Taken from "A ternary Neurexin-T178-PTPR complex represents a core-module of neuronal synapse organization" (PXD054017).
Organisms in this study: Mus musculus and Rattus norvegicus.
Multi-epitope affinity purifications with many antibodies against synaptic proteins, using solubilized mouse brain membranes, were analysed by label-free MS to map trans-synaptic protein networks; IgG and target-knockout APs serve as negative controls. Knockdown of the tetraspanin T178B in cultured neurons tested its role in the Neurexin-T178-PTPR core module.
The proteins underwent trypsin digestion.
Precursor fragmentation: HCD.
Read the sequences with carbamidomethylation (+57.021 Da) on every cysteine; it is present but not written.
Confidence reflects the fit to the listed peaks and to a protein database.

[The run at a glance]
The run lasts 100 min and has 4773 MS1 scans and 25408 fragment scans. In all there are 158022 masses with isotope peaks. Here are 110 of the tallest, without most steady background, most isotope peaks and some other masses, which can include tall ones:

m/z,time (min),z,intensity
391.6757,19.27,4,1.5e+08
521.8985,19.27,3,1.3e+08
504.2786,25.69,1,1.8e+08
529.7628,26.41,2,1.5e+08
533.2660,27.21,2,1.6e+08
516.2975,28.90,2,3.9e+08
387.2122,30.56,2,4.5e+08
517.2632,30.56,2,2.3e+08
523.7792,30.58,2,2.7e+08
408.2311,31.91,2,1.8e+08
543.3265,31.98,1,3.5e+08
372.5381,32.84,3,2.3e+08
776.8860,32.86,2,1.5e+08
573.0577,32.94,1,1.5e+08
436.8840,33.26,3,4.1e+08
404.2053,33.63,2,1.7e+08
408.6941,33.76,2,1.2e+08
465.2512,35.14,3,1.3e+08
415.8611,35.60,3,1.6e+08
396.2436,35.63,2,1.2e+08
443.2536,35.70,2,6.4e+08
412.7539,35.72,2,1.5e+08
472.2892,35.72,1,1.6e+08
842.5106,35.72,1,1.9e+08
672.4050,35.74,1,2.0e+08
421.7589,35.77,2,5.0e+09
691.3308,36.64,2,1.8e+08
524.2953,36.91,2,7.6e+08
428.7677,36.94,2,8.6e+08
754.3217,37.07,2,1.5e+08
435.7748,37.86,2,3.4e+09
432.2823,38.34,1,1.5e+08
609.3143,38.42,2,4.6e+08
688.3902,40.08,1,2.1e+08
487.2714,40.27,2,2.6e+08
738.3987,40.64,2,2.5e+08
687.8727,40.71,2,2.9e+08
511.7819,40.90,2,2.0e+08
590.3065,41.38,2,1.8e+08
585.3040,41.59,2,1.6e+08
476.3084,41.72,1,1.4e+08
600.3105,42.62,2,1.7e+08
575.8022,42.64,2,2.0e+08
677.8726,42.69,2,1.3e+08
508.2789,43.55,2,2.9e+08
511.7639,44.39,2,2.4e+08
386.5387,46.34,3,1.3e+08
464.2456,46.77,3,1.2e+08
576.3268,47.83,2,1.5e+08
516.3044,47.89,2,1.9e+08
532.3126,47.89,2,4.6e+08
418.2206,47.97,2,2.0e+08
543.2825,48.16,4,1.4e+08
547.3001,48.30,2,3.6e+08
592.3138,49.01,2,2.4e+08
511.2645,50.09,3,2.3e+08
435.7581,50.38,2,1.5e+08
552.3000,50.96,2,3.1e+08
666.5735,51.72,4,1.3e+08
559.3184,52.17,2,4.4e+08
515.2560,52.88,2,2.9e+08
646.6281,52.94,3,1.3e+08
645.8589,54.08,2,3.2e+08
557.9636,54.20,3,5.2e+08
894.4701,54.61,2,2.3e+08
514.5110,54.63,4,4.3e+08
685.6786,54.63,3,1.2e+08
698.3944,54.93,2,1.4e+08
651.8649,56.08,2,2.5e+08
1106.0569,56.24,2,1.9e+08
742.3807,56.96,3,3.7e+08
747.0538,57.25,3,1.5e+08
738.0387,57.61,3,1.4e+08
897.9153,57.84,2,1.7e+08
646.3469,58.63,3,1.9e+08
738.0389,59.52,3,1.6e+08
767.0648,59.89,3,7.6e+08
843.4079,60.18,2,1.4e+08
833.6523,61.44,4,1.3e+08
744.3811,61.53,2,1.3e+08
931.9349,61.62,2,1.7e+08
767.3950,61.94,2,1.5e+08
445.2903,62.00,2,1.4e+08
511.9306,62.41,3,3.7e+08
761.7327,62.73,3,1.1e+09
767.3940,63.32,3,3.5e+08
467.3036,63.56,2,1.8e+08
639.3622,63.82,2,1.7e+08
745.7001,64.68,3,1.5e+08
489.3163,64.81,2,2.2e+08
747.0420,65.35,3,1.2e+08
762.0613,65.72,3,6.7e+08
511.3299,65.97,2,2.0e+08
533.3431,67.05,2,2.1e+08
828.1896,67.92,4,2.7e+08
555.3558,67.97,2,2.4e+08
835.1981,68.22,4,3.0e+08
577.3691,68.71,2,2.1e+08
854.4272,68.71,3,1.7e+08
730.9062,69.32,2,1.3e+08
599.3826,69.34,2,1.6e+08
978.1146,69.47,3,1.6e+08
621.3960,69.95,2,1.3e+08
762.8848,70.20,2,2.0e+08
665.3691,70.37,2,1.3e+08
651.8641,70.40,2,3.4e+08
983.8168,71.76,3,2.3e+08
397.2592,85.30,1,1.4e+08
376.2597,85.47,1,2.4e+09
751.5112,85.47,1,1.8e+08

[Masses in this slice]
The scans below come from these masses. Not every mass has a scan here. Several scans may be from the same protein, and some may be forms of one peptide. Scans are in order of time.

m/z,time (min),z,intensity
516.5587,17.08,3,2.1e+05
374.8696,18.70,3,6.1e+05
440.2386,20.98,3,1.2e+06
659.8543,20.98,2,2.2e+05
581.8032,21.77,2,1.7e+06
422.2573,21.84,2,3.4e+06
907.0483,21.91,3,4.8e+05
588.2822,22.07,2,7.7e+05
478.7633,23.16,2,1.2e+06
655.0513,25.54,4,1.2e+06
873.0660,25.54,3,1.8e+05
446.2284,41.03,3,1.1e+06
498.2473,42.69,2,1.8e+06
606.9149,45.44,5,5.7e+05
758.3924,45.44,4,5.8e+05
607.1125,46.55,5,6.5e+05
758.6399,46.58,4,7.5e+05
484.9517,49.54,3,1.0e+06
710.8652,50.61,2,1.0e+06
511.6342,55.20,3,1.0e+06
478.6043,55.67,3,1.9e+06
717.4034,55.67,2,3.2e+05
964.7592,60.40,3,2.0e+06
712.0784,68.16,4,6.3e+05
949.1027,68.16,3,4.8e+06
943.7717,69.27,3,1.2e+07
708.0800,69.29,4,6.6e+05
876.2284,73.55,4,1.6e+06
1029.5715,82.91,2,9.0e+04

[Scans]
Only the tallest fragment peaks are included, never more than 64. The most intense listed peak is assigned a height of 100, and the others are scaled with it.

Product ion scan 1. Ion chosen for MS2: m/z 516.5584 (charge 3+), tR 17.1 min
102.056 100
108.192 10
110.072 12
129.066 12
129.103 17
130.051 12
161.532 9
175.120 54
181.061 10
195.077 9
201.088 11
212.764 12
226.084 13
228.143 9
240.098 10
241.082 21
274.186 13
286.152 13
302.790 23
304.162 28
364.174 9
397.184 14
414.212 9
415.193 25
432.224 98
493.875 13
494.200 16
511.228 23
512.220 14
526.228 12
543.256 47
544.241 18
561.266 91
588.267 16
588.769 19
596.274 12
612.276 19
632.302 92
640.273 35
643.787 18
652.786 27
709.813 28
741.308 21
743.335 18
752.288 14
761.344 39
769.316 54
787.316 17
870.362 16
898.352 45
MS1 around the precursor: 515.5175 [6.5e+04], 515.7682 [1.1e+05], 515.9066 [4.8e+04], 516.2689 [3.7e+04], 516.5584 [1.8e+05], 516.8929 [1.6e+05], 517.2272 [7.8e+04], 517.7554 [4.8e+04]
Labelled peaks: 102.056 [a1]; 175.120 [y1]; 201.088 [internal EA]; 226.084 [b2-18]; 286.152 [y2-18]; 304.162 [y2]; 414.212 [y3-18]; 415.193 [y3-17]; 432.224 [y3]; 494.200 [b8^2]; 511.228 [b4-18]; 512.220 [b4-17]; 543.256 [y4-18]; 544.241 [y4-17]; 561.266 [y4]; 588.267 [y9^2]; 588.769 [y9^2+i]; 632.302 [y5]; 640.273 [b5-18]; 643.787 [y10-18^2]; 652.786 [y10^2]; 709.813 [y11^2]; 743.335 [y6-18]; 761.344 [y6]; 769.316 [b6-18]; 787.316 [b6]; 898.352 [b7-18]
Top candidate: ENEREEEAEQER, confident
Source protein: Neurosecretory protein VGF (Vgf, P20156, Rattus norvegicus)

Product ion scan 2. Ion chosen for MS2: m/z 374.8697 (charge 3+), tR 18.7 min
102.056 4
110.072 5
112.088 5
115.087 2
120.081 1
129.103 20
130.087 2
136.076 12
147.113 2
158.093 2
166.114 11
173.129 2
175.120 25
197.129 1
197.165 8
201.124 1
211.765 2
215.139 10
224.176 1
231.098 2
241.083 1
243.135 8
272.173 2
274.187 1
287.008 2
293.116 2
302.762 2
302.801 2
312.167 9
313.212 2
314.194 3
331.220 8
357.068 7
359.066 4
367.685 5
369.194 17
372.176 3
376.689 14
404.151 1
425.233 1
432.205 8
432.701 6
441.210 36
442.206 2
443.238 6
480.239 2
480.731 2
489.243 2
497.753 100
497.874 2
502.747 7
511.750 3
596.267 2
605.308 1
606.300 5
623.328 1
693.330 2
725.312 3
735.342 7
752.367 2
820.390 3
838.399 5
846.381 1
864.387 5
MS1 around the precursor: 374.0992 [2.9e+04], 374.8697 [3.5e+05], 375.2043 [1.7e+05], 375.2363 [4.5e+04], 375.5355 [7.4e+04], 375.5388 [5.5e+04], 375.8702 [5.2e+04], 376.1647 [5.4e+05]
Labelled peaks: 102.056 [imm. E]; 112.088 [imm. R-17]; 136.076 [imm. Y]; 158.093 [y1-17]; 166.114 [y2^2]; 175.120 [y1]; 215.139 [internal LE-28]; 224.176 [b2-18]; 243.135 [internal LE]; 293.116 [internal EY]; 312.167 [y4^2]; 313.212 [y2-18]; 314.194 [y2-17]; 331.220 [y2]; 367.685 [y5-18^2]; 369.194 [precursor-17^3]; 372.176 [internal LEE]; 376.689 [y5^2]; 432.205 [y6-18^2]; 432.701 [y6-17^2]; 441.210 [y6^2]; 443.238 [y3-17]; 489.243 [y7-17^2]; 497.753 [y7^2]; 606.300 [y4-17]; 623.328 [y4]; 735.342 [y5-17]; 752.367 [y5]; 864.387 [y6-17]
Top candidate: KLEEYERR, confident
Source protein: Ras/Rap GTPase-activating protein SynGAP (Syngap1, F6SEU4, Mus musculus)

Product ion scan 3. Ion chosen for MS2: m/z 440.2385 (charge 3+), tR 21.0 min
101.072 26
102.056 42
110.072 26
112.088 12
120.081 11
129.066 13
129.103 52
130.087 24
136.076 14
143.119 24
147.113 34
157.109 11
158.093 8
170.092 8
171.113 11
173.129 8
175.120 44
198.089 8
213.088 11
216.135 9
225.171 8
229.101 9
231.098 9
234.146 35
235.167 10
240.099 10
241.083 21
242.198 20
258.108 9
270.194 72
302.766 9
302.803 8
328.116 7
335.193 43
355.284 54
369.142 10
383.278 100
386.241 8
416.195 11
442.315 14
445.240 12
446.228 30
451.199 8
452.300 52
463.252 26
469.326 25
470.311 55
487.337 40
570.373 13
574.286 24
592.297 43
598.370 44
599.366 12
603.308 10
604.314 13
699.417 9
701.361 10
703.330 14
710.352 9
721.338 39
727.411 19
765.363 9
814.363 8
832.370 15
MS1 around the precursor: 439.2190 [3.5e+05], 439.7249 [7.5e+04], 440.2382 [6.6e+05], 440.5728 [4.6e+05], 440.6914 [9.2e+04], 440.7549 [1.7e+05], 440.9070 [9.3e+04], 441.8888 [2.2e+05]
Labelled peaks: 101.072 [imm. Q]; 102.056 [imm. E]; 112.088 [imm. R-17]; 129.103 [y1-18]; 130.087 [y1-17]; 147.113 [y1]; 216.135 [y2-18]; 234.146 [y2]; 240.099 [internal QE-18]; 242.198 [a2]; 258.108 [internal QE]; 270.194 [b2]; 335.193 [y3]; 355.284 [a3]; 383.278 [b3]; 416.195 [y7-18^2]; 442.315 [a4]; 445.240 [y4-18]; 446.228 [y4-17]; 452.300 [b4-18]; 463.252 [y4]; 470.311 [b4]; 570.373 [a5]; 574.286 [y5-18]; 592.297 [y5]; 598.370 [b5]; 699.417 [a6]; 703.330 [y6-18]; 721.338 [y6]; 727.411 [b6]; 832.370 [y7-17]
Top candidate: RLLSQEEQTSK, confident
Source protein: Ras/Rap GTPase-activating protein SynGAP (Syngap1, F6SEU4, Mus musculus)

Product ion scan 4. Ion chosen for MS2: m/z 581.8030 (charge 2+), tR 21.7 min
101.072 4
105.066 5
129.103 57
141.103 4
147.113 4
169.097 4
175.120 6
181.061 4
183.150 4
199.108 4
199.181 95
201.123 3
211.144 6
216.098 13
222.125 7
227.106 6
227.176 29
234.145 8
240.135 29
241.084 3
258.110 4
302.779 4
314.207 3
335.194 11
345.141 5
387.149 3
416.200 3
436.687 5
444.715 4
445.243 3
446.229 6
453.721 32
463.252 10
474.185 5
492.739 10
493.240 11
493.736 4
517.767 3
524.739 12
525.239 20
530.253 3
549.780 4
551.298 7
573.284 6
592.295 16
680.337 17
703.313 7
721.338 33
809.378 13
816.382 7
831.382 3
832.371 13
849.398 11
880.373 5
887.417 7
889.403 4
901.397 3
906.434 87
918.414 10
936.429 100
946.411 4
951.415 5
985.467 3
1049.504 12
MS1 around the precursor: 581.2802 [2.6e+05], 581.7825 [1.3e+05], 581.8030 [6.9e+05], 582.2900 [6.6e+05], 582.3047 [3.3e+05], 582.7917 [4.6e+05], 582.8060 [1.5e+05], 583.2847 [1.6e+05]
Relative to scan 3, this peptide measures about 156.10 Da lighter. Recurring here: that scan's y1, y2, y3, y4, y5 and y6. Moved by the same mass: scan 3's b3 to 227.176 (b2 here), b4 to 314.207 (b3 here).
Labelled peaks: 101.072 [imm. Q]; 129.103 [y1-18]; 147.113 [y1]; 199.181 [a2]; 201.123 [internal LS]; 216.098 [internal SQ]; 227.176 [b2]; 234.145 [y2]; 258.110 [internal QE]; 314.207 [b3]; 335.194 [y3]; 345.141 [internal SQE]; 387.149 [internal QEE]; 416.200 [y7-18^2]; 445.243 [y4-18]; 446.229 [y4-17]; 463.252 [y4]; 474.185 [internal SQEE]; 573.284 [precursor-17^2]; 592.295 [y5]; 721.338 [y6]; 831.382 [y7-18]; 832.371 [y7-17]; 849.398 [y7]; 918.414 [y8-18]; 936.429 [y8]; 1049.504 [y9]
Top candidate: LLSQEEQTSK, confident
Source protein: Ras/Rap GTPase-activating protein SynGAP (Syngap1, F6SEU4, Mus musculus)

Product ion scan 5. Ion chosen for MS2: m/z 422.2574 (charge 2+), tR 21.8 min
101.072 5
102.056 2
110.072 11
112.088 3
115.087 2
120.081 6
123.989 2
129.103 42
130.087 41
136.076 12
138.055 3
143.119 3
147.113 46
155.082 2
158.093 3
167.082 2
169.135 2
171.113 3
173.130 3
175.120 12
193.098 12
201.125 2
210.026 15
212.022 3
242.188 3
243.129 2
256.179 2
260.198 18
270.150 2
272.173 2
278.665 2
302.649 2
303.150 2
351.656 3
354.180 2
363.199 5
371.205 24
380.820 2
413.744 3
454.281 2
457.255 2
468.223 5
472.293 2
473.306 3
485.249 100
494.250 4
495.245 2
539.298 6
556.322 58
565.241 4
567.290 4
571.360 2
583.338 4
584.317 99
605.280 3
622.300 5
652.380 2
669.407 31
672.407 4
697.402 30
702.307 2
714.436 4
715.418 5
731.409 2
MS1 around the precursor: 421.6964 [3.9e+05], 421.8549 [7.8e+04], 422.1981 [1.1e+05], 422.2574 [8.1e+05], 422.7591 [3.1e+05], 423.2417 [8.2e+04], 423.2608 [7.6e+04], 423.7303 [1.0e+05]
Labelled peaks: 112.088 [imm. R-17]; 129.103 [y1-18]; 130.087 [y1-17]; 147.113 [y1]; 242.188 [y2-18]; 243.129 [b4^2]; 256.179 [b2]; 260.198 [y2]; 354.180 [b3-17]; 371.205 [b3]; 413.744 [precursor-17^2]; 457.255 [a4]; 468.223 [b4-17]; 473.306 [y4]; 485.249 [b4]; 556.322 [a5]; 567.290 [b5-17]; 584.317 [b5]; 669.407 [a6]; 697.402 [b6]
Top candidate: RVDNVLK, confident
Source protein: Ras/Rap GTPase-activating protein SynGAP (Syngap1, F6SEU4, Mus musculus)

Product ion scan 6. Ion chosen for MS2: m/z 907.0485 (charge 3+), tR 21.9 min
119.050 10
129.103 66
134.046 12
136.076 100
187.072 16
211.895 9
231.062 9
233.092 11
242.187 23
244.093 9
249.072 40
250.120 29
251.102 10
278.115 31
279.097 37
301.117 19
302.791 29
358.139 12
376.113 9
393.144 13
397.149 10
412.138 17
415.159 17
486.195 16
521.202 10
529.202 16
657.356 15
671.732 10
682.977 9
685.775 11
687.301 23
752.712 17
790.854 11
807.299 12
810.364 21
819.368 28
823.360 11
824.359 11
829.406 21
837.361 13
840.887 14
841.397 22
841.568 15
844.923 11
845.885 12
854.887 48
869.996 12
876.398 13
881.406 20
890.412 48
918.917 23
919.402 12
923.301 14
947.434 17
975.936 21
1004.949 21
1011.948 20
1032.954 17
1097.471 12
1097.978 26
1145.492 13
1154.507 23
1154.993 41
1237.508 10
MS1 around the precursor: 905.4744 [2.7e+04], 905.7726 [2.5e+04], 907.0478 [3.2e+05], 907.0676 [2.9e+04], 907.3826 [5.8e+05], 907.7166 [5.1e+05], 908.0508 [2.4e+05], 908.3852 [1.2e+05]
Labelled peaks: 134.046 [y1]; 136.076 [imm. Y]; 187.072 [internal GE]; 231.062 [y2-18]; 242.187 [b2]; 244.093 [internal EN]; 249.072 [y2]; 250.120 [internal NY-28]; 251.102 [internal YD-28]; 278.115 [internal NY]; 279.097 [internal YD]; 301.117 [internal GDQ]; 358.139 [internal NAGD]; 393.144 [internal NYD]; 412.138 [y3]; 657.356 [b6]; 790.854 [b18^2]; 810.364 [b19-18^2]; 819.368 [b19^2]; 829.406 [b8]; 845.885 [b20-18^2]; 854.887 [b20^2]; 881.406 [b21-18^2]; 890.412 [b21^2]; 918.917 [b22^2]; 923.301 [y10-17]; 947.434 [b23^2]; 975.936 [b24^2]; 1032.954 [b26^2]; 1097.471 [b27^2]; 1097.978 [b27^2+i]; 1145.492 [b28-18^2]; 1154.507 [b28^2]
Top candidate: LKTENAGDQHGGGGGGGSGAAGGGGGENYDD, confident
Source protein: Heterogeneous nuclear ribonucleoprotein L (Hnrnpl, F1LQ48, Rattus norvegicus)

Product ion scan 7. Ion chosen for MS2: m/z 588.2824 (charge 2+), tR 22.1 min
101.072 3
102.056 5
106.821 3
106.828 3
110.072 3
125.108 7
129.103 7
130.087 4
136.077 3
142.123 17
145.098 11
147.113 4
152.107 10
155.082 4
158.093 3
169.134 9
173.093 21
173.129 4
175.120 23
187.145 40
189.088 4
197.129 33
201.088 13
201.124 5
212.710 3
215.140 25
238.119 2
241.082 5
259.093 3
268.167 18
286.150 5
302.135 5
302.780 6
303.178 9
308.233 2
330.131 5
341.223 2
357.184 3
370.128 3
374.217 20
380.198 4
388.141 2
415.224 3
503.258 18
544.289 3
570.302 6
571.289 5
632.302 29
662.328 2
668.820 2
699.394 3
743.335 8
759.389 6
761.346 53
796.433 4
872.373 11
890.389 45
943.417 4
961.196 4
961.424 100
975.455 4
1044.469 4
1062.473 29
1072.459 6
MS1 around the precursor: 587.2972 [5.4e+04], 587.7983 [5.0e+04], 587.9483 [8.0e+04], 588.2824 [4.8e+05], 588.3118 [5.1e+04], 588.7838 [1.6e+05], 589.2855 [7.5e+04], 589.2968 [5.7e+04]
Labelled peaks: 101.072 [imm. Q]; 102.056 [imm. E]; 145.098 [internal TA-28]; 155.082 [internal TA-18]; 158.093 [y1-17]; 173.093 [internal TA]; 175.120 [y1]; 187.145 [a2]; 197.129 [b2-18]; 201.088 [internal AE]; 215.140 [b2]; 241.082 [internal EE-18]; 259.093 [internal EE]; 268.167 [b3-18]; 286.150 [y2-17]; 302.135 [internal TAE]; 303.178 [y2]; 330.131 [internal AEE]; 374.217 [y3]; 415.224 [b4]; 503.258 [y4]; 632.302 [y5]; 743.335 [y6-18]; 761.346 [y6]; 872.373 [y7-18]; 890.389 [y7]; 943.417 [y8-18]; 961.424 [y8]; 1044.469 [y9-18]; 1062.473 [y9]
Top candidate: LTAEEEEAQR, confident
Source protein: Sodium/calcium exchanger 2 (Slc8a2, P48768, Rattus norvegicus)

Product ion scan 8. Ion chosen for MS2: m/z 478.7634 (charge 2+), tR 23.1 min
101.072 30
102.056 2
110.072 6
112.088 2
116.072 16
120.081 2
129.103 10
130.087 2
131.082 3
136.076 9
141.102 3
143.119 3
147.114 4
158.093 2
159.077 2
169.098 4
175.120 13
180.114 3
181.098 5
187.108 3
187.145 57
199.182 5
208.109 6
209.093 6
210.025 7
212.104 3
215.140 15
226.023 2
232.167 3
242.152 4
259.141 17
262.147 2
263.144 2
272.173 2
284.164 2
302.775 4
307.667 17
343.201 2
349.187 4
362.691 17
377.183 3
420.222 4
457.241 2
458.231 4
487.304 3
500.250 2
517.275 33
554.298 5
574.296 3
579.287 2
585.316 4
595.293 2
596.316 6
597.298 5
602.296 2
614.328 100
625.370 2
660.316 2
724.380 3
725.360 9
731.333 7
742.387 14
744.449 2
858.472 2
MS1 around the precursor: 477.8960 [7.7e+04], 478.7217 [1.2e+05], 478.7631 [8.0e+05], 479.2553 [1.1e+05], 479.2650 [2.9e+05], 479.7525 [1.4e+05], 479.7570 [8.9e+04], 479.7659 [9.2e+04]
Labelled peaks: 101.072 [imm. Q]; 112.088 [imm. R-17]; 131.082 [internal AS-28]; 141.102 [internal PA-28]; 158.093 [y1-17]; 159.077 [internal AS]; 169.098 [internal PA]; 175.120 [y1]; 187.145 [a2]; 215.140 [b2]; 242.152 [internal LQ]; 259.141 [y5^2]; 307.667 [y6^2]; 343.201 [b3]; 349.187 [y3]; 362.691 [y7-18^2]; 420.222 [y4]; 500.250 [y5-17]; 517.275 [y5]; 596.316 [y6-18]; 597.298 [y6-17]; 614.328 [y6]; 724.380 [y7-18]; 725.360 [y7-17]; 742.387 [y7]
Top candidate: TLQPPASSR, confident
Source protein: Neurosecretory protein VGF (Vgf, P20156, Rattus norvegicus)

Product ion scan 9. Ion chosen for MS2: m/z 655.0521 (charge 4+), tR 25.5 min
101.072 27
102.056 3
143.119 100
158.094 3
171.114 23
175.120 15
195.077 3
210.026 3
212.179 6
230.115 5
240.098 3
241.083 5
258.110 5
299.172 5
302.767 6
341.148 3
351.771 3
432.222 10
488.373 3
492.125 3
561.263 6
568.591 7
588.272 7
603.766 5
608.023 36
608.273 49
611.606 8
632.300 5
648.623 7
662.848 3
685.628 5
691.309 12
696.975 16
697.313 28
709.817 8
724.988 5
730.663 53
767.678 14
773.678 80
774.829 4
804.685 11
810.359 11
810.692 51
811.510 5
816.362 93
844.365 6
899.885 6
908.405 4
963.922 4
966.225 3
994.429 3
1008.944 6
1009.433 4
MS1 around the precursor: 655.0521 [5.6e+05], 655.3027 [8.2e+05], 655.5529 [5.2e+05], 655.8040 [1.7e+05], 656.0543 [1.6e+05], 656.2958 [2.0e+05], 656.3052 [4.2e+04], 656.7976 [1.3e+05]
Relative to scan 1, the neutral mass is about 1069.53 Da heavier. Shared peaks include that scan's y1, y3, y4, y5, y9^2 and y11^2.
Labelled peaks: 101.072 [imm. Q]; 102.056 [imm. E]; 143.119 [a2]; 158.094 [y1-17]; 171.114 [b2]; 175.120 [y1]; 230.115 [internal TQ]; 240.098 [internal QE-18]; 258.110 [internal QE]; 299.172 [b3]; 432.222 [y3]; 561.263 [y4]; 568.591 [y13^3]; 588.272 [y9^2]; 611.606 [y14^3]; 632.300 [y5]; 696.975 [y16^3]; 697.313 [y16^3+i]; 709.817 [y11^2]; 730.663 [y17^3]; 773.678 [y18^3]; 816.362 [y19^3]; 908.405 [y14-17^2]
Top candidate: GLQETQQERENEREEEAEQER, confident
Source protein: Neurosecretory protein VGF (Vgf, P20156, Rattus norvegicus)

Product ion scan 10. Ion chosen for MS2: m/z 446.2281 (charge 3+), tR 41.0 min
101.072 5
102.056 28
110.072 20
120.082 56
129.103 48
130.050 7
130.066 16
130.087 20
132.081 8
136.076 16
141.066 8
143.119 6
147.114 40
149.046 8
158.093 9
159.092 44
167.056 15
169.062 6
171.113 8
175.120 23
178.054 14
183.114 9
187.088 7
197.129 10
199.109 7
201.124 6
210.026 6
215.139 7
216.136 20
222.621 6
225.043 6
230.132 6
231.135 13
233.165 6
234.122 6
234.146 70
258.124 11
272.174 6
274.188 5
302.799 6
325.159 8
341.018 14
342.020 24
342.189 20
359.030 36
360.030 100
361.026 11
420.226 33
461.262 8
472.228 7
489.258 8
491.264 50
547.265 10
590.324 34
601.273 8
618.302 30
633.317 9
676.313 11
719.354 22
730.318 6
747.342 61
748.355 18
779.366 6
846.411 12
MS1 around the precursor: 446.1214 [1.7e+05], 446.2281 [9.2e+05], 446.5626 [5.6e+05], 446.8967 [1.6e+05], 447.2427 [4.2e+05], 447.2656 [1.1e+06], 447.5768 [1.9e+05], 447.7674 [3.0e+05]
Labelled peaks: 102.056 [imm. E]; 120.082 [imm. F]; 129.103 [y1-18]; 130.087 [y1-17]; 143.119 [internal VA-28]; 147.114 [y1]; 158.093 [a2]; 159.092 [imm. W]; 169.062 [b2-17]; 171.113 [internal VA]; 216.136 [y2-18]; 234.146 [y2]; 258.124 [internal AW]; 325.159 [b3-17]; 342.189 [b3]; 420.226 [y3]; 461.262 [a4]; 472.228 [b4-17]; 489.258 [b4]; 491.264 [y4]; 547.265 [internal NRFE]; 590.324 [y5]; 601.273 [b5-17]; 618.302 [b5]; 633.317 [y10^2]; 719.354 [a6]; 730.318 [b6-17]; 747.342 [b6]; 846.411 [b7]
Top candidate: ANRFEEVAWSK, confident
Source protein: Neuroligin-3 (Nlgn3, Q8BYM5, Mus musculus)

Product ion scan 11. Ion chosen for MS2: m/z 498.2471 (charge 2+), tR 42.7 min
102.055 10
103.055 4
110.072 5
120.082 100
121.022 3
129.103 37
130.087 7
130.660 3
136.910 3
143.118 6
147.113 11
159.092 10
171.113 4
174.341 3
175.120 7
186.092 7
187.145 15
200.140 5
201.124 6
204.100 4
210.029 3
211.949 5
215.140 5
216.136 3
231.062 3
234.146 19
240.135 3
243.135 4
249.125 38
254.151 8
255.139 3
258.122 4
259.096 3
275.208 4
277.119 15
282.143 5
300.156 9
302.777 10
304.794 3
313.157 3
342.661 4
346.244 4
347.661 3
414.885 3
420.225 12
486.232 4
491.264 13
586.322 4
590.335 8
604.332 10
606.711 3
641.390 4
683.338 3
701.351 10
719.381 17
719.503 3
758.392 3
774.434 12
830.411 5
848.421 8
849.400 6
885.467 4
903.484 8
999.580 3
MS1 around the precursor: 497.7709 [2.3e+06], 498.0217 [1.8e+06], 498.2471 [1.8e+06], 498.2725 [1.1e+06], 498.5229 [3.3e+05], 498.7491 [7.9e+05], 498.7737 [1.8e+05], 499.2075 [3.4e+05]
Relative to scan 10, the neutral mass is about 341.18 Da lighter. The peaks in common include scan 10's y1, y2, y3, y4 and y5. Shifted by that mass: that scan's b5 to 277.119 (b2 here).
Labelled peaks: 102.055 [imm. E]; 120.082 [imm. F]; 129.103 [y1-18]; 130.087 [y1-17]; 143.118 [internal VA-28]; 147.113 [y1]; 159.092 [imm. W]; 171.113 [internal VA]; 216.136 [y2-18]; 234.146 [y2]; 249.125 [a2]; 259.096 [internal EE]; 277.119 [b2]; 300.156 [internal EVA]; 420.225 [y3]; 491.264 [y4]; 590.335 [y5]; 719.381 [y6]; 830.411 [y7-18]; 848.421 [y7]
Top candidate: FEEVAWSK, confident
Source protein: Neuroligin-3 (Nlgn3, Q8BYM5, Mus musculus)

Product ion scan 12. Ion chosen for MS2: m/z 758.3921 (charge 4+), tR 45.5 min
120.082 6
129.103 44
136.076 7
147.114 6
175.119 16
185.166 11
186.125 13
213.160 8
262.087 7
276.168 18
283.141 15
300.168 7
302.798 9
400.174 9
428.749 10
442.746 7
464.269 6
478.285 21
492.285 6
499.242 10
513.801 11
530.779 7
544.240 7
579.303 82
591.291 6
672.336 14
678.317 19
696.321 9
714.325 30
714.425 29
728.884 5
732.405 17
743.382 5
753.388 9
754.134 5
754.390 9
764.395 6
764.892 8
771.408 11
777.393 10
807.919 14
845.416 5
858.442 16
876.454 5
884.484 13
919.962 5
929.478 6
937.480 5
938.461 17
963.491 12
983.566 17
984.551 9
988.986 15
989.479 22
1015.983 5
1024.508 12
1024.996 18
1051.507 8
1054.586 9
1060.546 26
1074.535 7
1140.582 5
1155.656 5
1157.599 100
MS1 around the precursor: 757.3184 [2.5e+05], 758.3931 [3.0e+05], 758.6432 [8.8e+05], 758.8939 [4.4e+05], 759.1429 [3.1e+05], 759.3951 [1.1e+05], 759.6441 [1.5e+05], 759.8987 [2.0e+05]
Labelled peaks: 175.119 [y1]; 185.166 [internal VL-28]; 186.125 [b2]; 213.160 [internal VL]; 262.087 [internal TC]; 276.168 [y2]; 300.168 [internal NGK]; 442.746 [b8^2]; 492.285 [b9^2]; 530.779 [y9^2]; 544.240 [b5]; 579.303 [y10^2]; 591.291 [y4]; 672.336 [b6]; 678.317 [y5]; 728.884 [y13^2]; 743.382 [b14-18^2]; 753.388 [b7-18]; 754.134 [precursor-17^4]; 754.390 [precursor-17^4+i]; 764.395 [y14^2]; 764.892 [y14^2+i]; 771.408 [b7]; 777.393 [y6]; 807.919 [y15^2]; 858.442 [y16^2]; 876.454 [y7]; 884.484 [b8]; 937.480 [b18^2]; 938.461 [y17^2]; 963.491 [y8]; 983.566 [b9]; 988.986 [y18^2]; 1015.983 [y19-17^2]; 1024.508 [y19^2]; 1054.586 [b10]; 1060.546 [y9]; 1140.582 [y10-17]; 1155.656 [b11]; 1157.599 [y10]
Top candidate: KGQDDKVLVATCTSANGKPPSVVSWETR, confident
Source protein: Nectin-1 (Nectin1, A6J3U6, Rattus norvegicus)

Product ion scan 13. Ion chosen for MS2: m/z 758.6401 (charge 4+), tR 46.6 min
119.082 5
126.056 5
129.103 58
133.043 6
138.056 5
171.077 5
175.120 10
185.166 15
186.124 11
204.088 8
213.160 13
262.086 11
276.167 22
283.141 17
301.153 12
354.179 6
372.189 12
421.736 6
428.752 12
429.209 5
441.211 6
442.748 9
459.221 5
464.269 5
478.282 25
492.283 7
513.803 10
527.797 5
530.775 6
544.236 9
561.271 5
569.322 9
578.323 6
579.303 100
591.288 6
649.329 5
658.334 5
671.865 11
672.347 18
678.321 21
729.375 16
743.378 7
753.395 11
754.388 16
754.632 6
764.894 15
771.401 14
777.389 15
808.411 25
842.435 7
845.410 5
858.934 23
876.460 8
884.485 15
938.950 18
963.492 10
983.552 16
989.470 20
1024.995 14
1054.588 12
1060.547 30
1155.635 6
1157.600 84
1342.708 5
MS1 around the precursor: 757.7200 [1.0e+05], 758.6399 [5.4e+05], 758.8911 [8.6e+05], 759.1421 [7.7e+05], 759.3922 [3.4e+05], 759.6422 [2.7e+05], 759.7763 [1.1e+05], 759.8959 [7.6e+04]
Compared with scan 12, the neutral mass is about 0.99 Da heavier. Shared peaks include scan 12's y5, y6, y7, y8, y9, y9^2, y10 and y10^2. Shifted by that mass, divided by the ion's charge: that scan's y13^2 to 729.375, y14^2 to 764.894, y15^2 to 808.411, y16^2 to 858.934, y17^2 to 938.950.
Labelled peaks: 133.043 [imm. C(cam)]; 175.120 [y1]; 185.166 [internal VL-28]; 186.124 [b2]; 213.160 [internal VL]; 262.086 [internal TC]; 276.167 [y2]; 301.153 [internal N(+0.98)GK]; 372.189 [internal AN(+0.98)GK]; 429.209 [b4]; 442.748 [b8^2]; 492.283 [b9^2]; 527.797 [b10^2]; 530.775 [y9^2]; 544.236 [b5]; 569.322 [b11-18^2]; 578.323 [b11^2]; 579.303 [y10^2]; 591.288 [y4]; 649.329 [b12-18^2]; 658.334 [b12^2]; 671.865 [y12^2]; 678.321 [y5]; 729.375 [y13^2]; 743.378 [b14-18^2]; 753.395 [b7-18]; 754.388 [y21^3]; 764.894 [y14^2]; 771.401 [b7]; 777.389 [y6]; 808.411 [y15^2]; 845.410 [b16^2]; 858.934 [y16^2]; 876.460 [y7]; 884.485 [b8]; 938.950 [y17^2]; 963.492 [y8]; 983.552 [b9]; 989.470 [y18^2]; 1024.995 [y19^2]; 1054.588 [b10]; 1060.547 [y9]; 1155.635 [b11]; 1157.600 [y10]; 1342.708 [y12]
Top candidate: KGQDDKVLVATCTSAN(+0.98)GKPPSVVSWETR, confident
Source protein: Nectin-1 (Nectin1, A6J3U6, Rattus norvegicus)

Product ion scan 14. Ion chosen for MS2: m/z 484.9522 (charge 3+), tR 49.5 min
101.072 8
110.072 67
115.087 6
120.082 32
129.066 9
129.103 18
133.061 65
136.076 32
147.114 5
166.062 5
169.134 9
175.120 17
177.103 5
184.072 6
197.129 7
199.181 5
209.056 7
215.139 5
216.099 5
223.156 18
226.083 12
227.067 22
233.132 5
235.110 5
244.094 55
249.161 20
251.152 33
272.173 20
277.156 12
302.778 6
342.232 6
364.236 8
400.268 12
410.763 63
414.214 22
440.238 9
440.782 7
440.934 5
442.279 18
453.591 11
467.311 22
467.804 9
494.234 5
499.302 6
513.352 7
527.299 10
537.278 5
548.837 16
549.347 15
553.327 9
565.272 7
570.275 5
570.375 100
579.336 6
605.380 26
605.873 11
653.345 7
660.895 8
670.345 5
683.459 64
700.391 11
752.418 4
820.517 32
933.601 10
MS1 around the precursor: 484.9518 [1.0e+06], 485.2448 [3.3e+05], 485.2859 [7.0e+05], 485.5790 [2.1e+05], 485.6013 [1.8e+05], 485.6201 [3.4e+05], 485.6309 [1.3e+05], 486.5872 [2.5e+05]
Labelled peaks: 101.072 [imm. Q]; 110.072 [imm. H]; 136.076 [imm. Y]; 175.120 [y1]; 216.099 [a2]; 223.156 [internal LH-28]; 226.083 [b2-18]; 227.067 [b2-17]; 244.094 [b2]; 249.161 [internal LY-28]; 251.152 [internal LH]; 272.173 [y2]; 277.156 [internal LY]; 342.232 [y6^2]; 364.236 [internal LHI]; 400.268 [y3]; 410.763 [y7^2]; 414.214 [internal YLH]; 513.352 [y4]; 527.299 [internal LYLH]; 548.837 [y9^2]; 570.375 [y5]; 605.380 [y10^2]; 660.895 [y11-17^2]; 683.459 [y6]; 820.517 [y7]; 933.601 [y8]
Top candidate: DQLYLHIGLKPR, confident
Source protein: Neuroligin-3 (Nlgn3, Q8BYM5, Mus musculus) (or a close relative)

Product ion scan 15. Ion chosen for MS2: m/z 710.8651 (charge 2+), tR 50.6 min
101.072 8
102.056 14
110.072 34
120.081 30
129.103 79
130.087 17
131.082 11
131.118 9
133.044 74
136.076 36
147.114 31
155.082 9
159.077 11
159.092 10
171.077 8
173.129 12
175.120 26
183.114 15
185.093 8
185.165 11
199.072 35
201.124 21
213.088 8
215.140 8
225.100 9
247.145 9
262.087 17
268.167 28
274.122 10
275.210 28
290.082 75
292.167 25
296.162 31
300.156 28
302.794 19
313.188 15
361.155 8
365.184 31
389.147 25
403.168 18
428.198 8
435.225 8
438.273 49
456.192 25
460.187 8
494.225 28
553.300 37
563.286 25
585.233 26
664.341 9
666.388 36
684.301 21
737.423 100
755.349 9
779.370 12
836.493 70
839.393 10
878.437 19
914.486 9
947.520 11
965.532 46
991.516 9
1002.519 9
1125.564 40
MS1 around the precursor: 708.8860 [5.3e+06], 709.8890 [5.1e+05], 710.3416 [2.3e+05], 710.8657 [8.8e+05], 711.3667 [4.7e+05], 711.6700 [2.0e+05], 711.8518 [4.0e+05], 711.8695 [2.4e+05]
Labelled peaks: none
Top candidate: not identified

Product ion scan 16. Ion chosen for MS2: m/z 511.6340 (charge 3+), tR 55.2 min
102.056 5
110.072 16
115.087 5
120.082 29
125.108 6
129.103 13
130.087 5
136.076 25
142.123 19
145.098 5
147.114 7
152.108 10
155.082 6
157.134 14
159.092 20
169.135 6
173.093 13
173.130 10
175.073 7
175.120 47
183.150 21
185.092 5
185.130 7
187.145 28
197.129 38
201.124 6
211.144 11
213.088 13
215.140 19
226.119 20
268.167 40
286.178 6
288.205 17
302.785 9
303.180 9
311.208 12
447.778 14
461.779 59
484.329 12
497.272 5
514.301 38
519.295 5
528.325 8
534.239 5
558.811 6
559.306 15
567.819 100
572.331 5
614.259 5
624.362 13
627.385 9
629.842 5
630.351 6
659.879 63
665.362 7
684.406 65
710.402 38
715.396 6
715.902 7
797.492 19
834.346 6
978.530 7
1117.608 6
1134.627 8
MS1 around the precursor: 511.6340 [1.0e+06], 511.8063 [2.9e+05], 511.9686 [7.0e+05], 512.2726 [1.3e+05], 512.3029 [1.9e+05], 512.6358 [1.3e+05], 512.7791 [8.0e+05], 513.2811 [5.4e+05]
Labelled peaks: 136.076 [imm. Y]; 145.098 [internal TA-28]; 155.082 [internal TA-18]; 157.134 [internal AL-28]; 173.093 [internal TA]; 175.120 [y1]; 183.150 [internal LP-28]; 185.092 [internal PD-28]; 185.130 [internal AL]; 187.145 [a2]; 197.129 [b2-18]; 211.144 [internal LP]; 213.088 [internal PD]; 215.140 [b2]; 268.167 [b3-18]; 286.178 [b3]; 461.779 [y7^2]; 484.329 [internal LTLR]; 519.295 [y8^2]; 528.325 [y4-17]; 558.811 [y9-18^2]; 559.306 [y9-17^2]; 567.819 [y9^2]; 624.362 [y10^2]; 659.879 [y11^2]; 710.402 [y12^2]; 1117.608 [y9-17]; 1134.627 [y9]
Top candidate: LTALPDYTLTLRR, confident
Source protein: Neuroligin-3 (Nlgn3, Q8BYM5, Mus musculus)

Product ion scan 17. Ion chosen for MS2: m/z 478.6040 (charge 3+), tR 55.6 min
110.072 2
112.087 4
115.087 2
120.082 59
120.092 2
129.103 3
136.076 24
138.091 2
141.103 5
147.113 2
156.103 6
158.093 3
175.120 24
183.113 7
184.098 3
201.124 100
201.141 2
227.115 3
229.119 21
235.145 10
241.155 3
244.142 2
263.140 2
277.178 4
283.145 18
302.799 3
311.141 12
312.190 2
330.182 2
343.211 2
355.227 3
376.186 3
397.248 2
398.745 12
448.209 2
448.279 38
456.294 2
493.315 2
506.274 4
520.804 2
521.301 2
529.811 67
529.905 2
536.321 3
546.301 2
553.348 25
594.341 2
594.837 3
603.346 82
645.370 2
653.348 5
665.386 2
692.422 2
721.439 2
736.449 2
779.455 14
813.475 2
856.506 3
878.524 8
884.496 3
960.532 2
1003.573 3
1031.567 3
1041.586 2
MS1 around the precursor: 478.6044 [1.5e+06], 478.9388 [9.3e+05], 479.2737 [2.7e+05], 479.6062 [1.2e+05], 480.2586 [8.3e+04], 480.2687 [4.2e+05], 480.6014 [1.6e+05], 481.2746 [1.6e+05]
Labelled peaks: 112.087 [imm. R-17]; 120.082 [imm. F]; 136.076 [imm. Y]; 158.093 [y1-17]; 175.120 [y1]; 201.124 [a2]; 229.119 [b2]; 235.145 [internal YV-28]; 244.142 [internal SR]; 263.140 [internal YV]; 277.178 [y5^2]; 283.145 [internal FY-28]; 311.141 [internal FY]; 343.211 [internal VSR]; 355.227 [y6^2]; 376.186 [b3]; 398.745 [y7^2]; 448.279 [y8^2]; 456.294 [y4]; 506.274 [internal YVSR]; 520.804 [y9-18^2]; 521.301 [y9-17^2]; 529.811 [y9^2]; 536.321 [y5-17]; 553.348 [y5]; 594.341 [y10-18^2]; 594.837 [y10-17^2]; 603.346 [y10^2]; 692.422 [y6-17]; 779.455 [y7-17]; 878.524 [y8-17]; 1041.586 [y9-17]
Top candidate: DLFYVSRPPLAR, confident
Source protein: Ras/Rap GTPase-activating protein SynGAP (Syngap1, F6SEU4, Mus musculus)

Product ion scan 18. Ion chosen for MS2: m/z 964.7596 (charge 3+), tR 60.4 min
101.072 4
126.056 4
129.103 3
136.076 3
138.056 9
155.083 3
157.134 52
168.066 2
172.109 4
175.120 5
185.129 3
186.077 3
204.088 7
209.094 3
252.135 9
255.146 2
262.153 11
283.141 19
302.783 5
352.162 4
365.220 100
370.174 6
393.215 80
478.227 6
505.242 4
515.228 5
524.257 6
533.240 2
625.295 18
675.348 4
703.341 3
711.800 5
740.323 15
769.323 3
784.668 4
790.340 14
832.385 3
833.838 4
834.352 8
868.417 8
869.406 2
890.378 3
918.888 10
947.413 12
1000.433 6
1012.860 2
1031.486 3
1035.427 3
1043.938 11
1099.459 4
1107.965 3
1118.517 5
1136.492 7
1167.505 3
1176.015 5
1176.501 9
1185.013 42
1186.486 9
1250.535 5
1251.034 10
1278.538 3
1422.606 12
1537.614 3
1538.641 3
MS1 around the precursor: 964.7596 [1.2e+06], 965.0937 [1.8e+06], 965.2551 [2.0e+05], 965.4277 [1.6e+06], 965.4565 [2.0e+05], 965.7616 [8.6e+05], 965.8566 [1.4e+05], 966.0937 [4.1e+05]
Labelled peaks: 101.072 [imm. Q]; 136.076 [imm. Y]; 155.083 [internal PG]; 157.134 [internal AI-28]; 175.120 [y1]; 185.129 [internal AI]; 209.094 [b2]; 252.135 [a3]; 262.153 [y2]; 283.141 [internal PGQ]; 365.220 [a4]; 370.174 [internal PGQS]; 393.215 [b4]; 478.227 [y4]; 524.257 [b5]; 533.240 [internal PGQSY]; 625.295 [y5]; 711.800 [y12^2]; 740.323 [y6]; 769.323 [y13^2]; 833.838 [y14^2]; 868.417 [y7]; 890.378 [y15^2]; 918.888 [y16^2]; 1000.433 [y17^2]; 1031.486 [y8]; 1035.427 [y18-17^2]; 1043.938 [y18^2]; 1099.459 [y19-17^2]; 1107.965 [y19^2]; 1118.517 [y9]; 1136.492 [y20^2]; 1176.015 [y21-18^2]; 1176.501 [y21-17^2]; 1185.013 [y21^2]; 1250.535 [y22^2]; 1251.034 [y22^2+i]; 1278.538 [y10]; 1422.606 [y12]; 1537.614 [y13]
Top candidate: (-17.03)-QPAIMPGQSYGLEDGSCSYKDFSESR, confident
Source protein: Heterogeneous nuclear ribonucleoprotein L (Hnrnpl, F1LQ48, Rattus norvegicus)

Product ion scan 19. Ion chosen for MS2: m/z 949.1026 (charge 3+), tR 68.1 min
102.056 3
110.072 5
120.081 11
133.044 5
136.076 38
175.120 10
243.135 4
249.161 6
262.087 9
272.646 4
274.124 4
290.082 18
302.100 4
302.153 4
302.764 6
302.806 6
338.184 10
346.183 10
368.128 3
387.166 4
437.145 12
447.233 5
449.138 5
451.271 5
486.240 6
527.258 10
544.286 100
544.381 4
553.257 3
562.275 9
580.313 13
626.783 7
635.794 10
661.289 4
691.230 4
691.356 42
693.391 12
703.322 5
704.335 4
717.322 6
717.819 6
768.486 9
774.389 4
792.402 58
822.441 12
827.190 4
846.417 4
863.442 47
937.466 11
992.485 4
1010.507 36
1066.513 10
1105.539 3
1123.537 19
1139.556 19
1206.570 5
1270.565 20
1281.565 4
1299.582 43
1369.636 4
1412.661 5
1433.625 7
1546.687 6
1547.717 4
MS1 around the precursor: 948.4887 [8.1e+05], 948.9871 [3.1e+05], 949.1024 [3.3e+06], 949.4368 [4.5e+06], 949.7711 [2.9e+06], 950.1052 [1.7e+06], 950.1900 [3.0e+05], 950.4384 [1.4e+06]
Labelled peaks: 102.056 [imm. E]; 110.072 [imm. H]; 120.081 [imm. F]; 133.044 [imm. C(cam)]; 136.076 [imm. Y]; 175.120 [y1]; 243.135 [internal LE]; 262.087 [internal CE-28]; 272.646 [y5^2]; 274.124 [internal IC]; 290.082 [internal CE]; 302.100 [internal DEG]; 338.184 [b3]; 346.183 [y3]; 368.128 [internal GM(+15.99)Y]; 447.233 [y4]; 449.138 [internal DEGM(+15.99)]; 451.271 [b4]; 527.258 [y5-17]; 544.286 [y5]; 553.257 [b10-18^2]; 562.275 [b10^2]; 580.313 [b5]; 626.783 [b11-18^2]; 635.794 [b11^2]; 691.356 [y6]; 693.391 [b6]; 717.322 [b12^2]; 717.819 [b12^2+i]; 774.389 [y7-18]; 792.402 [y7]; 822.441 [b7]; 846.417 [y8-17]; 863.442 [y8]; 937.466 [b8]; 992.485 [y9-18]; 1010.507 [y9]; 1066.513 [b9]; 1123.537 [b10]; 1139.556 [y10]; 1206.570 [b11-64]; 1270.565 [b11]; 1281.565 [y11-18]; 1299.582 [y11]; 1369.636 [b12-64]; 1412.661 [y12]; 1433.625 [b12]
Top candidate: LSHLELEDEGM(+15.99)YICEFATFPTGNR, confident
Source protein: Nectin-1 (Nectin1, A6J3U6, Rattus norvegicus)

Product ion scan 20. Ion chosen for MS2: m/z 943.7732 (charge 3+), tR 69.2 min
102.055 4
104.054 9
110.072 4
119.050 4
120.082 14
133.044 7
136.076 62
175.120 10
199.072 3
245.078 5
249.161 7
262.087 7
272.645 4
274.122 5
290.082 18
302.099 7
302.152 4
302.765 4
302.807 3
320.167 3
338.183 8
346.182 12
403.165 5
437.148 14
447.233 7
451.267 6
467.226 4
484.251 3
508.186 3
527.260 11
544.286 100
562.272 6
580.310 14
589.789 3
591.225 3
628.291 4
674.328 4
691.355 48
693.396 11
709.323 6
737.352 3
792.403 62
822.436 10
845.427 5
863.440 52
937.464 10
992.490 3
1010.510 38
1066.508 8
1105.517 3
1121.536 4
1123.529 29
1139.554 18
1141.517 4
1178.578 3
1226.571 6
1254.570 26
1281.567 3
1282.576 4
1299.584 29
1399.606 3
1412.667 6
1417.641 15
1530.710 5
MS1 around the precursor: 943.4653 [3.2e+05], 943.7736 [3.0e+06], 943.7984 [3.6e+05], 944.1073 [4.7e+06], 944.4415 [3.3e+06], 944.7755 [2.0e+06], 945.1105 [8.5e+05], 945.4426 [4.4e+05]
Against scan 19, this peptide measures about 15.99 Da lighter. Shared peaks include scan 19's y5^2, y6, y7, y8, y9, y10, y11 and y12. Moved by the same mass, divided by the ion's charge: scan 19's b11 to 1254.570, b12 to 1417.641, b12^2 to 709.323.
Labelled peaks: 102.055 [imm. E]; 104.054 [imm. M]; 110.072 [imm. H]; 120.082 [imm. F]; 133.044 [imm. C(cam)]; 136.076 [imm. Y]; 175.120 [y1]; 245.078 [internal ED]; 262.087 [internal CE-28]; 272.645 [y5^2]; 274.122 [internal IC]; 290.082 [internal CE]; 302.099 [internal DEG]; 338.183 [b3]; 346.182 [y3]; 403.165 [internal ICE]; 437.148 [internal CEF]; 447.233 [y4]; 451.267 [b4]; 467.226 [internal SHLE]; 508.186 [internal CEFA]; 527.260 [y5-17]; 544.286 [y5]; 562.272 [b10^2]; 580.310 [b5]; 674.328 [y6-17]; 691.355 [y6]; 693.396 [b6]; 709.323 [b12^2]; 792.403 [y7]; 822.436 [b7]; 845.427 [y8-18]; 863.440 [y8]; 937.464 [b8]; 992.490 [y9-18]; 1010.510 [y9]; 1066.508 [b9]; 1105.517 [b10-18]; 1121.536 [y10-18]; 1123.529 [b10]; 1139.554 [y10]; 1226.571 [a11]; 1254.570 [b11]; 1281.567 [y11-18]; 1282.576 [y11-18+i]; 1299.584 [y11]; 1412.667 [y12]; 1417.641 [b12]; 1530.710 [b13]
Top candidate: LSHLELEDEGMYICEFATFPTGNR, confident
Source protein: Nectin-1 (Nectin1, A6J3U6, Rattus norvegicus)

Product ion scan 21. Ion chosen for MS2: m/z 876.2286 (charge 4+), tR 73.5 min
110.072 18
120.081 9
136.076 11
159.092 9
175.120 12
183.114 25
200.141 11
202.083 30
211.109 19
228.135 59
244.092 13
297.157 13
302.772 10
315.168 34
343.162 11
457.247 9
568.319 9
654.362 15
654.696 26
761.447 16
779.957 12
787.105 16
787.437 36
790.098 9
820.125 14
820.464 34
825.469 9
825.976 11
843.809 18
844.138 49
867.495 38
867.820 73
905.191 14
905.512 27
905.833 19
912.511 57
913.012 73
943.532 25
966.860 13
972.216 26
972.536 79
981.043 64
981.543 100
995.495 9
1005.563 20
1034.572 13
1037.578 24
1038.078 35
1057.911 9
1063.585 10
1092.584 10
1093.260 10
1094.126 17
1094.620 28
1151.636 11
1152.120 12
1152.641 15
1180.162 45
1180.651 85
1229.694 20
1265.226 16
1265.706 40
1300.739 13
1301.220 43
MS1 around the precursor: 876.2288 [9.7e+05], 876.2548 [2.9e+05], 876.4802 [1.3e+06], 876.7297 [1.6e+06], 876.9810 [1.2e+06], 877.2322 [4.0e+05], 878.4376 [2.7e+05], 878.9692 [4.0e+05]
Labelled peaks: 110.072 [imm. H]; 175.120 [y1]; 200.141 [a2]; 202.083 [internal NS]; 211.109 [b2-17]; 228.135 [b2]; 297.157 [b3-18]; 315.168 [b3]; 343.162 [internal AVGD]; 568.319 [y6]; 654.362 [y20^3]; 654.696 [y20^3+i]; 761.447 [y16^2]; 787.105 [y24^3]; 787.437 [y24^3+i]; 820.125 [y25^3]; 820.464 [y8-17]; 825.469 [y17^2]; 825.976 [y17^2+i]; 843.809 [y26^3]; 844.138 [y26^3+i]; 867.495 [y27^3]; 905.191 [y28^3]; 912.511 [y19^2]; 913.012 [y19^2+i]; 972.216 [y30^3]; 972.536 [y20-17^2]; 981.043 [y20^2]; 981.543 [y20^2+i]; 1037.578 [y21^2]; 1038.078 [y21^2+i]; 1094.126 [y22^2]; 1094.620 [y22^2+i]; 1151.636 [y23^2]; 1180.162 [y24^2]; 1229.694 [y25^2]; 1265.226 [y26^2]; 1300.739 [y27^2]
Top candidate: LNSSSVSNLAAVGDLLHSSQASLTAALGLRPAPAGR, probable
Source protein: Ras/Rap GTPase-activating protein SynGAP (Syngap1, F6SEU4, Mus musculus)

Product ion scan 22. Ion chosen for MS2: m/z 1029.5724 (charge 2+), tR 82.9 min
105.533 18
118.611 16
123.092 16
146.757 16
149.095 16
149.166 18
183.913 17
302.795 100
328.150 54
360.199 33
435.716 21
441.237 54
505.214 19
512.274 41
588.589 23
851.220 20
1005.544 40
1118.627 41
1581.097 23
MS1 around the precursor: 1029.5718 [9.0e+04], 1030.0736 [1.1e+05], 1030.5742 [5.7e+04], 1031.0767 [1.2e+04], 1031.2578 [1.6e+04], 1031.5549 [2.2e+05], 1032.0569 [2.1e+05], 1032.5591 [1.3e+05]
Labelled peaks: 328.150 [b3]; 360.199 [y4]; 441.237 [b4]; 512.274 [b5]; 1005.544 [y9]; 1118.627 [y10]
Top candidate: (+27.99)-LADLASDLLLQYLLQGGAR, possible
Source protein: Neurosecretory protein VGF (Vgf, P20156, Rattus norvegicus), if the peptide is right

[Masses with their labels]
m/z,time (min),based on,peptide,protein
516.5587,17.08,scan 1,ENEREEEAEQER,Vgf
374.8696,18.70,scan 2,KLEEYERR,Syngap1
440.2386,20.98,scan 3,RLLSQEEQTSK,Syngap1
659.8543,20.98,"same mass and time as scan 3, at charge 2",RLLSQEEQTSK,Syngap1
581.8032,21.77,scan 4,LLSQEEQTSK,Syngap1
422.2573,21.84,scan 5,RVDNVLK,Syngap1
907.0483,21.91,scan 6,LKTENAGDQHGGGGGGGSGAAGGGGGENYDD,Hnrnpl
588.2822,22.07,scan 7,LTAEEEEAQR,Slc8a2
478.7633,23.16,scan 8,TLQPPASSR,Vgf
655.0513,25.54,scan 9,GLQETQQERENEREEEAEQER,Vgf
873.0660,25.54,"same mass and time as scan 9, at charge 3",GLQETQQERENEREEEAEQER,Vgf
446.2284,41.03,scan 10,ANRFEEVAWSK,Nlgn3
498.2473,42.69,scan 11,FEEVAWSK,Nlgn3
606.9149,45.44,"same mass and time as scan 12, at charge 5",KGQDDKVLVATCTSANGKPPSVVSWETR,Nectin1
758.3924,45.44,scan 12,KGQDDKVLVATCTSANGKPPSVVSWETR,Nectin1
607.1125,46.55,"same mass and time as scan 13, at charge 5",KGQDDKVLVATCTSAN(+0.98)GKPPSVVSWETR,Nectin1
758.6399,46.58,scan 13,KGQDDKVLVATCTSAN(+0.98)GKPPSVVSWETR,Nectin1
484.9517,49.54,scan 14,DQLYLHIGLKPR,Nlgn3 (or a close relative)
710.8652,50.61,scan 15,unknown,-
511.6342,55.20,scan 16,LTALPDYTLTLRR,Nlgn3
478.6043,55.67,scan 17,DLFYVSRPPLAR,Syngap1
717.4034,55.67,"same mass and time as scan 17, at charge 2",DLFYVSRPPLAR,Syngap1
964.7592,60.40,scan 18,(-17.03)-QPAIMPGQSYGLEDGSCSYKDFSESR,Hnrnpl
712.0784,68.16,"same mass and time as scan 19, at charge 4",LSHLELEDEGM(+15.99)YICEFATFPTGNR,Nectin1
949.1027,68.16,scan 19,LSHLELEDEGM(+15.99)YICEFATFPTGNR,Nectin1
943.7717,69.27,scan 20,LSHLELEDEGMYICEFATFPTGNR,Nectin1
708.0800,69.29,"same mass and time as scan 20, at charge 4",LSHLELEDEGMYICEFATFPTGNR,Nectin1
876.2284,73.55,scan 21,LNSSSVSNLAAVGDLLHSSQASLTAALGLRPAPAGR,Syngap1
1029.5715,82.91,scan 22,(+27.99)-LADLASDLLLQYLLQGGAR (only a guess),"Vgf, if the peptide is right"

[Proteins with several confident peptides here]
- Scans 1, 8 and 9: 3 peptides of Neurosecretory protein VGF (Vgf, P20156, Rattus norvegicus). These scans cover residues 353-373 and 556-564 of its 617 residues. Scan 22 may belong here too.
- Scans 2, 3, 4, 5, 17 and 21: 6 peptides of Ras/Rap GTPase-activating protein SynGAP (Syngap1, F6SEU4, Mus musculus). These scans cover residues 259-265, 804-815, 855-890 and 1212-1229 of its 1340 residues.
- Scans 6 and 18: 2 peptides of Heterogeneous nuclear ribonucleoprotein L (Hnrnpl, F1LQ48, Rattus norvegicus). These scans cover residues 61-91 and 490-515 of its 623 residues.
- Scans 10, 11, 14 and 16: 4 peptides of Neuroligin-3 (Nlgn3, Q8BYM5, Mus musculus). These scans cover residues 562-572, 577-588 and 763-775 of its 825 residues. 1 of the peptides could also come from a close relative.
- Scans 12, 13, 19 and 20: 2 peptides of Nectin-1 (Nectin1, A6J3U6, Rattus norvegicus). These scans cover residues 111-134 and 161-188 of its 515 residues.